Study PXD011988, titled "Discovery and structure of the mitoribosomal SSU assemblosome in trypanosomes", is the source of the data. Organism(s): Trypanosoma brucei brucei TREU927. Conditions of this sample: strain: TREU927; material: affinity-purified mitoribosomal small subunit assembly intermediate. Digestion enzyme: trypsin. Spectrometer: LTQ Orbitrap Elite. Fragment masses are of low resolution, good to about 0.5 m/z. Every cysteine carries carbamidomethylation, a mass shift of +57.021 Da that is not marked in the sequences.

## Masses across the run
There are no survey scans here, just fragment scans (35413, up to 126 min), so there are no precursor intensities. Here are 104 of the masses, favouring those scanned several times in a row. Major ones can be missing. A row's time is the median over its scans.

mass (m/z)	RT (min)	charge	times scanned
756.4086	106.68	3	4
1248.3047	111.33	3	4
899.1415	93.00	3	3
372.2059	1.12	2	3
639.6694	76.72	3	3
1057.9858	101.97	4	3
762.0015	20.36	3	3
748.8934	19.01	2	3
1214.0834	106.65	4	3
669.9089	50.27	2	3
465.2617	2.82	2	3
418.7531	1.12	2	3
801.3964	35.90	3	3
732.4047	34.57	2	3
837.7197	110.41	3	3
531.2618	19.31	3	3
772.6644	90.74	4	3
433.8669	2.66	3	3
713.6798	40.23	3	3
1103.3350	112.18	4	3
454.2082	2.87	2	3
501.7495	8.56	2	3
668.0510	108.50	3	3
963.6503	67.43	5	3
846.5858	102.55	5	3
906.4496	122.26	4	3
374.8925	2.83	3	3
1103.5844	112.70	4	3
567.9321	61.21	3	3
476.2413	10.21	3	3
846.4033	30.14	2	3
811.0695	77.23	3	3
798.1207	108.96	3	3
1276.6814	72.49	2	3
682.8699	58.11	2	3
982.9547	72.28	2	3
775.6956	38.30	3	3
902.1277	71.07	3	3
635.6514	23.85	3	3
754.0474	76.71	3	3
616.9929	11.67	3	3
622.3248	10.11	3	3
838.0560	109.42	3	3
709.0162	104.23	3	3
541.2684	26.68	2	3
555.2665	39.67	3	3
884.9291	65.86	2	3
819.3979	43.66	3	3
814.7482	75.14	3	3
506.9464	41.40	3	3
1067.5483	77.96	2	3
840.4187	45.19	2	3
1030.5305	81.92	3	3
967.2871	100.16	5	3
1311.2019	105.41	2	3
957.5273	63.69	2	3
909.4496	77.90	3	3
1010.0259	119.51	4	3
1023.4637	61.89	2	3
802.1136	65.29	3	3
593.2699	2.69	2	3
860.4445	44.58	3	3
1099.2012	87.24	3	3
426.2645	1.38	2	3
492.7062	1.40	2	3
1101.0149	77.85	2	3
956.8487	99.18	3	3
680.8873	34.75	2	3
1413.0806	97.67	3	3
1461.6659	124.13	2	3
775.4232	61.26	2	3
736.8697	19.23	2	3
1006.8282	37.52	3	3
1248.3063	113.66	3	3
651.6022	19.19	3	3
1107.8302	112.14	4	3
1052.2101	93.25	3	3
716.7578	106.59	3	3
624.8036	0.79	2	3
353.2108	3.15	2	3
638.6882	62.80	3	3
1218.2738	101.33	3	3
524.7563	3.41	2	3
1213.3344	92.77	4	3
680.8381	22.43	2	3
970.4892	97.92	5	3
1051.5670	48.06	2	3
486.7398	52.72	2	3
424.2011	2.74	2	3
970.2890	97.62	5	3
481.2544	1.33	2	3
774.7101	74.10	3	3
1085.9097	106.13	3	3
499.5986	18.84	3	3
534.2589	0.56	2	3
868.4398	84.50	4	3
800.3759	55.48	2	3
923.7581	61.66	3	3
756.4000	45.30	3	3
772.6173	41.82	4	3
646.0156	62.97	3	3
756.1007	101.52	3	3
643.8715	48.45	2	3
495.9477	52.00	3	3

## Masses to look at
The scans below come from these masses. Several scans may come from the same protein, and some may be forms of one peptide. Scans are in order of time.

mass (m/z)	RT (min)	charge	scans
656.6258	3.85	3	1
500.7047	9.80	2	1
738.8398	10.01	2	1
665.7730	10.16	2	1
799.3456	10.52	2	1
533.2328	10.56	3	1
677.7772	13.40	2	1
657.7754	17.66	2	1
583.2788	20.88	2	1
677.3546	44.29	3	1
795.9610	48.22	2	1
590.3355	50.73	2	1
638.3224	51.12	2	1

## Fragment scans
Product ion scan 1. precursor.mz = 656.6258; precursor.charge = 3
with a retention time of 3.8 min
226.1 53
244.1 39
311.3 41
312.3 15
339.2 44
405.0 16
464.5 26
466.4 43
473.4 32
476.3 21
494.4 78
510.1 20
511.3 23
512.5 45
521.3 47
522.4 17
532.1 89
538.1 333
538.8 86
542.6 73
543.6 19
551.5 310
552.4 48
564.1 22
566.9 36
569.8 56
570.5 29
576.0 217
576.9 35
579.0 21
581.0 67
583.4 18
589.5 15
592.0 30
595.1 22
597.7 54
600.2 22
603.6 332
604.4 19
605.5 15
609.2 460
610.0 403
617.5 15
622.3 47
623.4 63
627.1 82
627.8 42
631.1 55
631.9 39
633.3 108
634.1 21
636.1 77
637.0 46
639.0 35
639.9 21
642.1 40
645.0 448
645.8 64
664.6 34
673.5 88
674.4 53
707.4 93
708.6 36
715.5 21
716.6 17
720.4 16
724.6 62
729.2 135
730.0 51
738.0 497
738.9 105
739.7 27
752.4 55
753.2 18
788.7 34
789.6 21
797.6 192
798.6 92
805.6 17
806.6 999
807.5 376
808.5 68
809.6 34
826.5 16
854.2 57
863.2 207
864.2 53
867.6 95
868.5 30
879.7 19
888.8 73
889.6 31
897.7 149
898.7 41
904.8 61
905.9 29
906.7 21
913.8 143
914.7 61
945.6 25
Top hit: AATLHEEDRHTGECGER, confident
Protein: Uncharacterized protein (Tb11.02.5780, Q384M7)
Fragment annotation: b3 at 244.1, b5 at 494.4, y4 at 521.3, y4 M+1 at 522.4, y13^3 at 538.1, y9^2 at 551.5, y14^3 at 576.0, y10^2 at 609.2, b6 at 623.4, y5-NH3 or y16^3 at 633.3, y11^2 at 673.5, y6 at 707.4, y12^2 at 738.0, b7 at 752.4, b7 M+1 at 753.2, y13-H2O^2 at 797.6, y13^2 at 806.6, y14^2 at 863.2, b8 at 867.6, b8 M+1 at 868.5, b16^2 at 897.7, y15^2 at 913.8, y8 at 945.6

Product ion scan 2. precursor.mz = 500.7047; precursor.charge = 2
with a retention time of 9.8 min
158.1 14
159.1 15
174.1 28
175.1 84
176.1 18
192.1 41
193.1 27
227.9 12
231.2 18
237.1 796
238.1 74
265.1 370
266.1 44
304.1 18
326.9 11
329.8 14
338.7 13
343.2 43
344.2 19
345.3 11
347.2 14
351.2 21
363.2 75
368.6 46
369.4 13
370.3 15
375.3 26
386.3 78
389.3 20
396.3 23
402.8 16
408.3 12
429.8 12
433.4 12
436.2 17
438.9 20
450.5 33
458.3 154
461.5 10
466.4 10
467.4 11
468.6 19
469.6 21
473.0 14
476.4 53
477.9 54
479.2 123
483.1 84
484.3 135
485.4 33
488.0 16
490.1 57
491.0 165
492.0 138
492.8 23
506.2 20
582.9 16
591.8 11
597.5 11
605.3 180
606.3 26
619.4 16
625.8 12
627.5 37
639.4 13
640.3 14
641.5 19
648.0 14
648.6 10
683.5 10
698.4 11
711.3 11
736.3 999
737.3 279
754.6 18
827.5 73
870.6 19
Top hit: TYMDDAER, confident
Protein: Uncharacterized protein (Tb11.02.5780, Q384M7)
Fragment annotation: y1 at 175.1, a2 at 237.1, b2 at 265.1, y6^2 at 368.6, y3 at 375.3, b3 at 396.3, a4 at 483.1, y5 at 605.3, y5 M+1 at 606.3, y6 at 736.3, y6 M+1 at 737.3

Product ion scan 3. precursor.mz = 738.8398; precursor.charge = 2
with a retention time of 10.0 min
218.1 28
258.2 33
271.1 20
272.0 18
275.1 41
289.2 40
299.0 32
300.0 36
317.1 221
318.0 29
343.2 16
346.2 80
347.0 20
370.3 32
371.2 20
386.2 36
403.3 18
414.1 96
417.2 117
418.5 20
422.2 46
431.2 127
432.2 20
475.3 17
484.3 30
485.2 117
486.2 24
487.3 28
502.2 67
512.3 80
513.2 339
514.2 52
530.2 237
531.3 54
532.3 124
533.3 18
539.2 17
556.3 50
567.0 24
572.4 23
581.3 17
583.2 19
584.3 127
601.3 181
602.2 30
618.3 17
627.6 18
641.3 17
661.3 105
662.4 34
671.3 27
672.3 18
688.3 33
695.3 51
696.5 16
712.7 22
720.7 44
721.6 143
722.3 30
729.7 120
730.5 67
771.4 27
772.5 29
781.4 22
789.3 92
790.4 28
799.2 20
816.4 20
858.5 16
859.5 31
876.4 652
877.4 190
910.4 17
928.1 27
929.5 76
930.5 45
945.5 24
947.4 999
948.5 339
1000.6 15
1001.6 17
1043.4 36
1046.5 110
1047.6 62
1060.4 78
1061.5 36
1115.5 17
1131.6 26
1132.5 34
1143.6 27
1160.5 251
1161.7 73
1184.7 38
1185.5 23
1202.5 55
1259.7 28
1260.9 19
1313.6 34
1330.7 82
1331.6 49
Top hit: CGVNVASQEDAAQK, confident
Protein: Uncharacterized protein (Tb11.02.5780, Q384M7)
Fragment annotation: b2 at 218.1, y2-NH3 at 258.2, y2 at 275.1, a3 at 289.2, b3-H2O at 299.0, b3 at 317.1, y3 at 346.2, b4-NH3 at 414.1, y4 at 417.2, b4 at 431.2, b4 M+1 at 432.2, a5 at 502.2, b5-H2O at 512.3, b5-NH3 at 513.2, b5 at 530.2, b5 M+1 at 531.3, y5 at 532.3, y5 M+1 at 533.3, b6-NH3 at 584.3, b6 at 601.3, b6 M+1 at 602.2, y6 at 661.3, y6 M+1 at 662.4, b7-NH3 at 671.3, b7 at 688.3, precursor-H2O^2 at 729.7, y7-H2O at 771.4, y7 at 789.3, y7 M+1 at 790.4, y8 at 876.4, y8 M+1 at 877.4, y9-H2O at 929.5, b9 at 945.5, y9 at 947.4, y9 M+1 at 948.5, b10-NH3 at 1043.4, y10 at 1046.5, y10 M+1 at 1047.6, b10 at 1060.4, b10 M+1 at 1061.5, b11 at 1131.6, y11-NH3 at 1143.6, y11 at 1160.5, y11 M+1 at 1161.7, b12 at 1202.5, y12 at 1259.7, b13-NH3 at 1313.6, b13 at 1330.7, b13 M+1 at 1331.6

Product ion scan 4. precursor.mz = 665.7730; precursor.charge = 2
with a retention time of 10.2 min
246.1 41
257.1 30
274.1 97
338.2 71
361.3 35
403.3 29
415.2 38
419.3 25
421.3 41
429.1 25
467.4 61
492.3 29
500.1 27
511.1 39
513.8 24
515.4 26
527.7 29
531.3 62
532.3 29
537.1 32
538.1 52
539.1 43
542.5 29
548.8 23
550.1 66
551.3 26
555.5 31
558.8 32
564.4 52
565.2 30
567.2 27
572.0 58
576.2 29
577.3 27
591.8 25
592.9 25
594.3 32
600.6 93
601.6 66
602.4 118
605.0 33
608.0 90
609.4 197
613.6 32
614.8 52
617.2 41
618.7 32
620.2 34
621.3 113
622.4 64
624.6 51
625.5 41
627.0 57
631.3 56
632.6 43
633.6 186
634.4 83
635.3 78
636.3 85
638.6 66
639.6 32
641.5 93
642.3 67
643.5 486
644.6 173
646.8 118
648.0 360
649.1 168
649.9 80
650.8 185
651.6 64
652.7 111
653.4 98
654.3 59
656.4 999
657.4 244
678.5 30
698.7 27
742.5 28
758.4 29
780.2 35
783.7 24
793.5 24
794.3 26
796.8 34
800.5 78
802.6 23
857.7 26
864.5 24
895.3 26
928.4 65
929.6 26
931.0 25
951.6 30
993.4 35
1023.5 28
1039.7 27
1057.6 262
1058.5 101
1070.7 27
Top hit: LCEQM[Oxidation]DAEYR, confident
Protein: Uncharacterized protein (Tb11.02.5780, Q384M7)
Fragment annotation: b2 at 274.1, y2 at 338.2, b3 at 403.3, y3 at 467.4, b4 at 531.3, b4 M+1 at 532.3, y9^2 at 609.4, y5-NH3 at 636.3, y5 at 653.4, precursor-H2O^2 at 656.4, b5 at 678.5, b6 at 793.5, y6 at 800.5, b7 at 864.5, y7 at 928.4, b8 at 993.4, y8 at 1057.6, y8 M+1 at 1058.5

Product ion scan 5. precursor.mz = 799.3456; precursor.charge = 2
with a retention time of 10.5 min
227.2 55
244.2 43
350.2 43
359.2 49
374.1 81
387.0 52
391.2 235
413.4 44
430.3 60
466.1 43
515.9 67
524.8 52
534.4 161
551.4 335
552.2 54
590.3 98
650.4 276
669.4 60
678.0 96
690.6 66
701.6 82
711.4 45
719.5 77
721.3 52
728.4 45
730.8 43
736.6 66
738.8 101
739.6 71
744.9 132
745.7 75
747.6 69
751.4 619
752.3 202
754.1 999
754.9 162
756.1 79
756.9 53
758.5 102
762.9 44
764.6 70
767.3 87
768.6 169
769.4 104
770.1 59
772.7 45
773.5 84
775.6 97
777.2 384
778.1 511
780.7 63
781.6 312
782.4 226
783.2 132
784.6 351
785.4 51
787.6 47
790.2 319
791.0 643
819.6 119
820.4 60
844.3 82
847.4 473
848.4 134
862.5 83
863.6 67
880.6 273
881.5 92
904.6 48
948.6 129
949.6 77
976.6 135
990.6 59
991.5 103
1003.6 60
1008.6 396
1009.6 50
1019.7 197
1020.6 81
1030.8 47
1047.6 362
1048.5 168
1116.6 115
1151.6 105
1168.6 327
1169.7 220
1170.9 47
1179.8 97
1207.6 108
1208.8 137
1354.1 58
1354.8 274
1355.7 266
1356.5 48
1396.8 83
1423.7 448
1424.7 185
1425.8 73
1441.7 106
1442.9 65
Top hit: SRWCQETVCSER, confident
Protein: Uncharacterized protein (Tb11.02.5780, Q384M7)
Fragment annotation: b2-NH3 at 227.2, b2 at 244.2, y3 at 391.2, b3-NH3 at 413.4, b3 at 430.3, y4-NH3 at 534.4, y4 at 551.4, y4 M+1 at 552.2, b4 at 590.3, y5 at 650.4, y10^2 at 678.0, y6 at 751.4, y6 M+1 at 752.3, precursor-H2O^2 at 790.2, b6 at 847.4, b6 M+1 at 848.4, y7-H2O at 862.5, y7 at 880.6, y7 M+1 at 881.5, b7 at 948.6, b7 M+1 at 949.6, y8-H2O at 990.6, y8 at 1008.6, y8 M+1 at 1009.6, b8 at 1047.6, b8 M+1 at 1048.5, y9-NH3 at 1151.6, y9 at 1168.6, y9 M+1 at 1169.7, b9 at 1207.6, y10 at 1354.8, y10 M+1 at 1355.7, b11 at 1423.7, b11 M+1 at 1424.7

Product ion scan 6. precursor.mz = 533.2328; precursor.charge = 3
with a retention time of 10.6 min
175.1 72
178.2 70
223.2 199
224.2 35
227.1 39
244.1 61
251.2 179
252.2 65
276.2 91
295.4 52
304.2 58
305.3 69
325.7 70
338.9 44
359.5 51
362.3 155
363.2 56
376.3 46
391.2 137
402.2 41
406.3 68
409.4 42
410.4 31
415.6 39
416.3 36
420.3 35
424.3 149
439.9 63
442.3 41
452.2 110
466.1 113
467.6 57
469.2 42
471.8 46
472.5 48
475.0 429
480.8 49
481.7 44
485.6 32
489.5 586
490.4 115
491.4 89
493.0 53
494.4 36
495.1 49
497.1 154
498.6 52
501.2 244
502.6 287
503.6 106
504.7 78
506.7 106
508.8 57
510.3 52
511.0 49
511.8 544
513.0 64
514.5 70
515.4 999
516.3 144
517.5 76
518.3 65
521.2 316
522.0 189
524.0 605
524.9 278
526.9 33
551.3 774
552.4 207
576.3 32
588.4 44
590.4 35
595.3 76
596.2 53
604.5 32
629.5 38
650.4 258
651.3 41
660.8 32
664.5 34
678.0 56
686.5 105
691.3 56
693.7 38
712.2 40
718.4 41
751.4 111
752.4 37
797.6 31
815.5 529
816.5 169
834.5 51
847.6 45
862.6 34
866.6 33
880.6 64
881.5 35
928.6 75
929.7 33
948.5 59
The same neutral mass as scan 5, in a different charge state and at about the same time. Recurring here: scan 5's b2, b4, b7, y3, y4, y5 and y6.
Top hit: SRWCQETVCSER, confident
Protein: Uncharacterized protein (Tb11.02.5780, Q384M7)
Fragment annotation: y1 at 175.1, b2 at 244.1, y4^2 at 276.2, y2 at 304.2, y3 at 391.2, b6^2 at 424.3, b7^2 at 475.0, b8-H2O^2 at 515.4, b8^2 at 524.0, y4 at 551.3, y4 M+1 at 552.4, b4 at 590.4, y5 at 650.4, y5 M+1 at 651.3, b5 at 718.4, y6 at 751.4, y6 M+1 at 752.4, b7 at 948.5

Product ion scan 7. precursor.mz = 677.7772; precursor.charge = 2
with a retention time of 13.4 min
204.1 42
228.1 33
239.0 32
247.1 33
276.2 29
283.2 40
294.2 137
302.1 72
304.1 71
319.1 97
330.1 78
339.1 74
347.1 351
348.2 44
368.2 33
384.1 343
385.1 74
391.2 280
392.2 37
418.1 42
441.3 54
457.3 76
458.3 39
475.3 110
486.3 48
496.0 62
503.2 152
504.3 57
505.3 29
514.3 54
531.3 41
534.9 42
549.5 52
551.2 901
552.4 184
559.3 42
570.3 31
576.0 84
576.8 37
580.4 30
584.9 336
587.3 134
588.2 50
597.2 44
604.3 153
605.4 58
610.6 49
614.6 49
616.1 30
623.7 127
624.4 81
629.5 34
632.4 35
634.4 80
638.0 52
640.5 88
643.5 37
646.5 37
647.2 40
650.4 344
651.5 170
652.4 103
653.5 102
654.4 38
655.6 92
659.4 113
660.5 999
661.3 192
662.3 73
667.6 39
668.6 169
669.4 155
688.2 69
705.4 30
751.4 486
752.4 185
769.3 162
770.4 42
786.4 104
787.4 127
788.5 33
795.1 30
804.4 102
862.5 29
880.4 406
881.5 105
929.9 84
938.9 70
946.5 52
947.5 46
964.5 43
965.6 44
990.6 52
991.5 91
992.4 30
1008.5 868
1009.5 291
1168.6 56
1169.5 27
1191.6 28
Against scan 6, this peptide measures about 243.14 Da lighter. Recurring here: scan 6's y2, y3, y4, y5 and y6. Shifted by that mass: that scan's b4 to 347.1 (b2 here), b5 to 475.3 (b3 here).
Top hit: WCQETVCSER, confident
Protein: Uncharacterized protein (Tb11.02.5780, Q384M7)
Fragment annotation: y2 at 304.1, a2 at 319.1, b2 at 347.1, y3 at 391.2, y3 M+1 at 392.2, b3-H2O at 457.3, b3 at 475.3, y4 at 551.2, y4 M+1 at 552.4, y9^2 at 584.9, b4-NH3 at 587.3, b4-NH3 M+1 at 588.2, b4 at 604.3, b4 M+1 at 605.4, y5 at 650.4, y5 M+1 at 651.5, precursor-H2O^2 at 668.6, b5-NH3 at 688.2, y6 at 751.4, y6 M+1 at 752.4, b6-H2O at 786.4, b6 at 804.4, y7-H2O at 862.5, y7 at 880.4, y7 M+1 at 881.5, b7 at 964.5, y8-NH3 at 991.5, y8-NH3 M+1 at 992.4, y8 at 1008.5, y8 M+1 at 1009.5

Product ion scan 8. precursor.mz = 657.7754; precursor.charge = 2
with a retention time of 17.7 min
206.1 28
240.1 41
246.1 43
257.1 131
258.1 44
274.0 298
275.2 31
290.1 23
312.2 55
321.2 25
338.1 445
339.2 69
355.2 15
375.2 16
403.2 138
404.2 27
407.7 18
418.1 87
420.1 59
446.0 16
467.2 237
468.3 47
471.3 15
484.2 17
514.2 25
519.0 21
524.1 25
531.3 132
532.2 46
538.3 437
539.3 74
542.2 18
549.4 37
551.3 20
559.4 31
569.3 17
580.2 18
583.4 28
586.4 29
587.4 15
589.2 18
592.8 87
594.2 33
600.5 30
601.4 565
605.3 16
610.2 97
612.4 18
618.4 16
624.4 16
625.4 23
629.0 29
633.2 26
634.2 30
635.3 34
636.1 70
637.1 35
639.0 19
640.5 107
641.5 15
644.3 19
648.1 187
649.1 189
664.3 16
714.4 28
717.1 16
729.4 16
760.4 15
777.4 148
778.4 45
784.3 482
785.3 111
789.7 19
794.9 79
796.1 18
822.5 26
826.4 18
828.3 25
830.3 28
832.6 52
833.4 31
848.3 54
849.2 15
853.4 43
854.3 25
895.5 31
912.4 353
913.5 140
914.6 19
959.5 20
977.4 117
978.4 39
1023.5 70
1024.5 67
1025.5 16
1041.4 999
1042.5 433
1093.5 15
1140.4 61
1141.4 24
Relative to scan 4, the neutral mass is about 16.00 Da lighter. The peaks in common include scan 4's b2, b3, b4, y2 and y3. Moved by the same mass: that scan's b6 to 777.4, b7 to 848.3, b8 to 977.4, y6 to 784.3, y7 to 912.4.
Top hit: LCEQMDAEYR, confident
Protein: Uncharacterized protein (Tb11.02.5780, Q384M7)
Fragment annotation: a2 at 246.1, b2-NH3 at 257.1, b2 at 274.0, y2-NH3 at 321.2, y2 at 338.1, b3 at 403.2, b3 M+1 at 404.2, y3 at 467.2, y3 M+1 at 468.3, b4-NH3 at 514.2, b4 at 531.3, b4 M+1 at 532.2, y4 at 538.3, y4 M+1 at 539.3, y9^2 at 601.4, a5 at 634.2, y5-H2O at 635.3, precursor-H2O^2 at 649.1, b6 at 777.4, b6 M+1 at 778.4, y6 at 784.3, y6 M+1 at 785.3, b7-H2O at 830.3, b7 at 848.3, b7 M+1 at 849.2, y7 at 912.4, y7 M+1 at 913.5, b8 at 977.4, b8 M+1 at 978.4, y8 at 1041.4, y8 M+1 at 1042.5, b9 at 1140.4, b9 M+1 at 1141.4

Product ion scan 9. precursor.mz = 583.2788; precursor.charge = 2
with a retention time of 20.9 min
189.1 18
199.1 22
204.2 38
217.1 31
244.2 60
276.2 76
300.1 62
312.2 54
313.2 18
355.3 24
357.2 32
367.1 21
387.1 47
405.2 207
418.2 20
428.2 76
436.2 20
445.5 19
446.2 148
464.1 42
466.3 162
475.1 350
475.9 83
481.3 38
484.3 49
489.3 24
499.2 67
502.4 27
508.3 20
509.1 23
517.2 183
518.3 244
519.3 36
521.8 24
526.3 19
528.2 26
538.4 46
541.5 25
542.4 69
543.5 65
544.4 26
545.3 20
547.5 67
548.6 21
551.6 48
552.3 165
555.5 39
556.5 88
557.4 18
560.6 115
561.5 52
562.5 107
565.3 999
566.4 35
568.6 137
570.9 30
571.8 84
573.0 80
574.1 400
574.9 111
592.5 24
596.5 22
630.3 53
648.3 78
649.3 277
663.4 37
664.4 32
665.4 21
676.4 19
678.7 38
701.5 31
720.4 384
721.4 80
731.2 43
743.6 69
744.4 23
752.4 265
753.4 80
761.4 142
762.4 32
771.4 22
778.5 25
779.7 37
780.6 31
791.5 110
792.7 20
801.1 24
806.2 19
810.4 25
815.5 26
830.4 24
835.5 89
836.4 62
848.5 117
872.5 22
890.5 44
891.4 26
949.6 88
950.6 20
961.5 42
Top hit: DTTGAAMLETR, confident
Protein: Uncharacterized protein (Tb11.02.5780, Q384M7)
Fragment annotation: a2 at 189.1, b2-H2O at 199.1, b2 at 217.1, y2 at 276.2, b3-H2O at 300.1, b4-H2O at 357.2, y3 at 405.2, b5-H2O at 428.2, b5 at 446.2, y9-H2O^2 at 466.3, y9^2 at 475.1, b6-H2O at 499.2, b6 at 517.2, y4 at 518.3, y4 M+1 at 519.3, precursor-H2O^2 at 574.1, b7-H2O at 630.3, b7 at 648.3, y5 at 649.3, y6 at 720.4, y6 M+1 at 721.4, b8 at 761.4, b8 M+1 at 762.4, y7 at 791.5, y8-H2O at 830.4, y8 at 848.5, b9-H2O at 872.5, b9 at 890.5, b9 M+1 at 891.4, y9 at 949.6, y9 M+1 at 950.6

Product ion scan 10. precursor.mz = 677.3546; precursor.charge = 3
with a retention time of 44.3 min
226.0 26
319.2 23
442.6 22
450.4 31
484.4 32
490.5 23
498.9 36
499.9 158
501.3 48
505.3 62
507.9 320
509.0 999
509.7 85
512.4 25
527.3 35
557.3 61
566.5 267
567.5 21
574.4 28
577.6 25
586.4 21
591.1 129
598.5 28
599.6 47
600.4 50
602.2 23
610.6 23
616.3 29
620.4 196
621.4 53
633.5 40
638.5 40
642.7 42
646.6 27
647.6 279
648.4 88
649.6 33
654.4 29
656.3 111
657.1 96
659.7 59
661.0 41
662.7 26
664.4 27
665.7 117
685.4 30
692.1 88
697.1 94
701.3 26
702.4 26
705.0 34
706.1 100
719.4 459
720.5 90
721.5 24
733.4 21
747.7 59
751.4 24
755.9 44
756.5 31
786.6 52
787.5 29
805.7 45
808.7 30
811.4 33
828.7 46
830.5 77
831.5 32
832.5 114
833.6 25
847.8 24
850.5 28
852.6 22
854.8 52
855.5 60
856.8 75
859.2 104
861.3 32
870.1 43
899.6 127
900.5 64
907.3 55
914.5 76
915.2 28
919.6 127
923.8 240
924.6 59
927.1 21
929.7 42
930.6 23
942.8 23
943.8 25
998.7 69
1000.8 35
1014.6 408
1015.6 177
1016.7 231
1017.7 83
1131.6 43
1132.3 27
Top hit: ALENKETLDPSLVDWTAK, confident
Protein: Uncharacterized protein (Tb11.02.5780, Q384M7)
Fragment annotation: y3 at 319.2, y4 at 505.3, b9^2 at 507.9, y9^2 at 509.0, y10^2 at 566.5, b11-H2O^2 at 591.1, y5 at 620.4, y5 M+1 at 621.4, b12-H2O^2 at 647.6, b12^2 at 656.3, b6 at 685.4, b13-H2O^2 at 697.1, y6-NH3 at 702.4, b13^2 at 706.1, y6 at 719.4, y6 M+1 at 720.5, y7 at 832.5, y7 M+1 at 833.6, y15^2 at 859.2, b8 at 899.6, b8 M+1 at 900.5, y8 at 919.6, y16^2 at 923.8, b9 at 1014.6, b9 M+1 at 1015.6, y9 at 1016.7, y9 M+1 at 1017.7, y10 at 1131.6

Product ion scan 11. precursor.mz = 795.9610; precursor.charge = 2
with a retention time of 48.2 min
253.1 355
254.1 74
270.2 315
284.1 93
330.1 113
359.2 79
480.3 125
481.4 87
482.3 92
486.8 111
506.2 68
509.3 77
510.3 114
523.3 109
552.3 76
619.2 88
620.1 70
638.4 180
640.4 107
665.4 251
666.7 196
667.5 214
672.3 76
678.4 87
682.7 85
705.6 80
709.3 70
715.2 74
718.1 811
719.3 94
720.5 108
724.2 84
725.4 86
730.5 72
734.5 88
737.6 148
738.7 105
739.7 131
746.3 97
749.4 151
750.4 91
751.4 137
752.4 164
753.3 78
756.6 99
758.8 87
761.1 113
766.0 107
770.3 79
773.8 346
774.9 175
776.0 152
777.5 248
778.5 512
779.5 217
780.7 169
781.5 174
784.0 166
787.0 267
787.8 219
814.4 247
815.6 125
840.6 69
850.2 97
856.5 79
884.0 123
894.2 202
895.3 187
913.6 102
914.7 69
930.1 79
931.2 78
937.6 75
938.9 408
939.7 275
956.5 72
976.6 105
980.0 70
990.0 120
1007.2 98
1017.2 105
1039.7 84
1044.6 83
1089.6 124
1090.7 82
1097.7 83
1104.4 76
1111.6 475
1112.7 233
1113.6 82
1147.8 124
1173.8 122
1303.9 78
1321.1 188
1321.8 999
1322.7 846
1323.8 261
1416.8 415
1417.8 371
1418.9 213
Top hit: LRPLPTVPWLQDR, confident
Protein: Uncharacterized protein (Tb11.02.5780, Q384M7)
Fragment annotation: b2-NH3 at 253.1, b2 at 270.2, b4 at 480.3, b6 at 678.4, y12-H2O^2 at 730.5, b7 at 777.5, precursor-H2O^2 at 787.0, y6 at 814.4, y6 M+1 at 815.6, b8-H2O at 856.5, y7 at 913.6, y7 M+1 at 914.7, y9 at 1111.6, y9 M+1 at 1112.7, b10 at 1173.8, y11 at 1321.8, y11 M+1 at 1322.7, b12 at 1416.8, b12 M+1 at 1417.8

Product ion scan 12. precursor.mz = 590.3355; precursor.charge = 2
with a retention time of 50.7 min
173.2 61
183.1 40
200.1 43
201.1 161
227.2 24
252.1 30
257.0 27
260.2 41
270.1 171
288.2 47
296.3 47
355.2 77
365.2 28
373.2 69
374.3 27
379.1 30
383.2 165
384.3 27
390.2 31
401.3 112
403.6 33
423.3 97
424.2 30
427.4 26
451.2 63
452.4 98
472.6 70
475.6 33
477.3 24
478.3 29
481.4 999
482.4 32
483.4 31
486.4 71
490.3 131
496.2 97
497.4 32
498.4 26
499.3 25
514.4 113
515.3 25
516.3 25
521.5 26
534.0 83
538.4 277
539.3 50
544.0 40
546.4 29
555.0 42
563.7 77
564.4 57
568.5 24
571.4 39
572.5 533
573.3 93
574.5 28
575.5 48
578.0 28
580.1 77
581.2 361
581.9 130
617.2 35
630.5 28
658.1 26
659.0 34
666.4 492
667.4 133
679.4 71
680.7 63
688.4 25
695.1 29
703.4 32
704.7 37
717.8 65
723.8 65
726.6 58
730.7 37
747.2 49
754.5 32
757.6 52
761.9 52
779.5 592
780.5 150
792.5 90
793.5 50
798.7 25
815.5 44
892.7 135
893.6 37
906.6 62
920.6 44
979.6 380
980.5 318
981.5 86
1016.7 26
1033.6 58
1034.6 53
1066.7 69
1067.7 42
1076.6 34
Top hit: LSSLLQDYLK, confident
Protein: Uncharacterized protein (Tb11.02.5780, Q384M7)
Fragment annotation: a2 at 173.2, b2-H2O at 183.1, b2 at 201.1, b3-H2O at 270.1, b3 at 288.2, b4-H2O at 383.2, b4-H2O M+1 at 384.3, b4 at 401.3, y3 at 423.3, y3 M+1 at 424.2, y8-H2O^2 at 481.4, y8^2 at 490.3, b5 at 514.4, b5 M+1 at 515.3, y9^2 at 534.0, y4 at 538.4, y4 M+1 at 539.3, precursor-H2O^2 at 581.2, y5 at 666.4, y5 M+1 at 667.4, y6 at 779.5, y6 M+1 at 780.5, y7 at 892.7, y7 M+1 at 893.6, b8 at 920.6, y8 at 979.6, b9-NH3 at 1016.7, b9 at 1033.6, y9 at 1066.7, y9 M+1 at 1067.7

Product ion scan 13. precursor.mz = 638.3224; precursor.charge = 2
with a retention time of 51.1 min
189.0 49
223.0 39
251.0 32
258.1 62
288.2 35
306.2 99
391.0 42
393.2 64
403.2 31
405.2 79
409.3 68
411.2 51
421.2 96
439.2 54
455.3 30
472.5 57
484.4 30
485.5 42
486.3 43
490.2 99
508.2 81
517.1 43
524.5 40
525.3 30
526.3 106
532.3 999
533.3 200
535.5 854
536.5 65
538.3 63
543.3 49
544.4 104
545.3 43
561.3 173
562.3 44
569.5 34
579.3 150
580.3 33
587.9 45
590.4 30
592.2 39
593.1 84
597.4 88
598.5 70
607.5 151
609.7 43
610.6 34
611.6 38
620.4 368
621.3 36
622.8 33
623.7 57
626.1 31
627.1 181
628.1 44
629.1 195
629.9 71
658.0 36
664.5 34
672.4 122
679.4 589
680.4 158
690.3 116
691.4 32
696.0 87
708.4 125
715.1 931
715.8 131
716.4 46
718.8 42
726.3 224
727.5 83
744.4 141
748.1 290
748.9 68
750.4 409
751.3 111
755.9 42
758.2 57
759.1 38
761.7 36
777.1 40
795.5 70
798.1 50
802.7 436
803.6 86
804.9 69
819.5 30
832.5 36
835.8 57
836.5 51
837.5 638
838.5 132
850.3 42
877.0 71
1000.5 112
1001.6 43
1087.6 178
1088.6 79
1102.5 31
Top hit: TSSYSAFPFLR, confident
Protein: Uncharacterized protein (Tb11.02.5780, Q384M7)
Fragment annotation: b2 at 189.0, b3-H2O at 258.1, y2 at 288.2, a4 at 411.2, b4-H2O at 421.2, b4 at 439.2, b5-H2O at 508.2, b5 at 526.3, y4 at 532.3, y4 M+1 at 533.3, y9-H2O^2 at 535.5, y9^2 at 544.4, b6-H2O at 579.3, b6-H2O M+1 at 580.3, b6 at 597.4, y5 at 679.4, y5 M+1 at 680.4, b7-H2O at 726.3, b7-H2O M+1 at 727.5, b7 at 744.4, y6 at 750.4, y6 M+1 at 751.3, y7-H2O at 819.5, y7 at 837.5, y7 M+1 at 838.5, y8 at 1000.5, y8 M+1 at 1001.6, y9 at 1087.6, y9 M+1 at 1088.6

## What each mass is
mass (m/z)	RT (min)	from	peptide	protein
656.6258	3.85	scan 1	AATLHEEDRHTGECGER	Uncharacterized protein (Q384M7)
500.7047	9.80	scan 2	TYMDDAER	Uncharacterized protein (Q384M7)
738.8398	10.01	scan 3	CGVNVASQEDAAQK	Uncharacterized protein (Q384M7)
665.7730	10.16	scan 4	LCEQM[Oxidation]DAEYR	Uncharacterized protein (Q384M7)
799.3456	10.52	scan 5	SRWCQETVCSER	Uncharacterized protein (Q384M7)
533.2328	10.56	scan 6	SRWCQETVCSER	Uncharacterized protein (Q384M7)
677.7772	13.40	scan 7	WCQETVCSER	Uncharacterized protein (Q384M7)
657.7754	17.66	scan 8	LCEQMDAEYR	Uncharacterized protein (Q384M7)
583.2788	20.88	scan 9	DTTGAAMLETR	Uncharacterized protein (Q384M7)
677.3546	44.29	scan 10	ALENKETLDPSLVDWTAK	Uncharacterized protein (Q384M7)
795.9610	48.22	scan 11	LRPLPTVPWLQDR	Uncharacterized protein (Q384M7)
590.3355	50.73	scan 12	LSSLLQDYLK	Uncharacterized protein (Q384M7)
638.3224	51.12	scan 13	TSSYSAFPFLR	Uncharacterized protein (Q384M7)

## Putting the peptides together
- Scans 1, 2, 3, 4, 5, 6, 7, 8, 9, 10, 11, 12 and 13: 11 peptides of Uncharacterized protein (Tb11.02.5780, Q384M7). These scans cover residues 56-68, 71-78, 98-118, 126-135, 167-209, 235-245 and 248-265 of its 414 residues.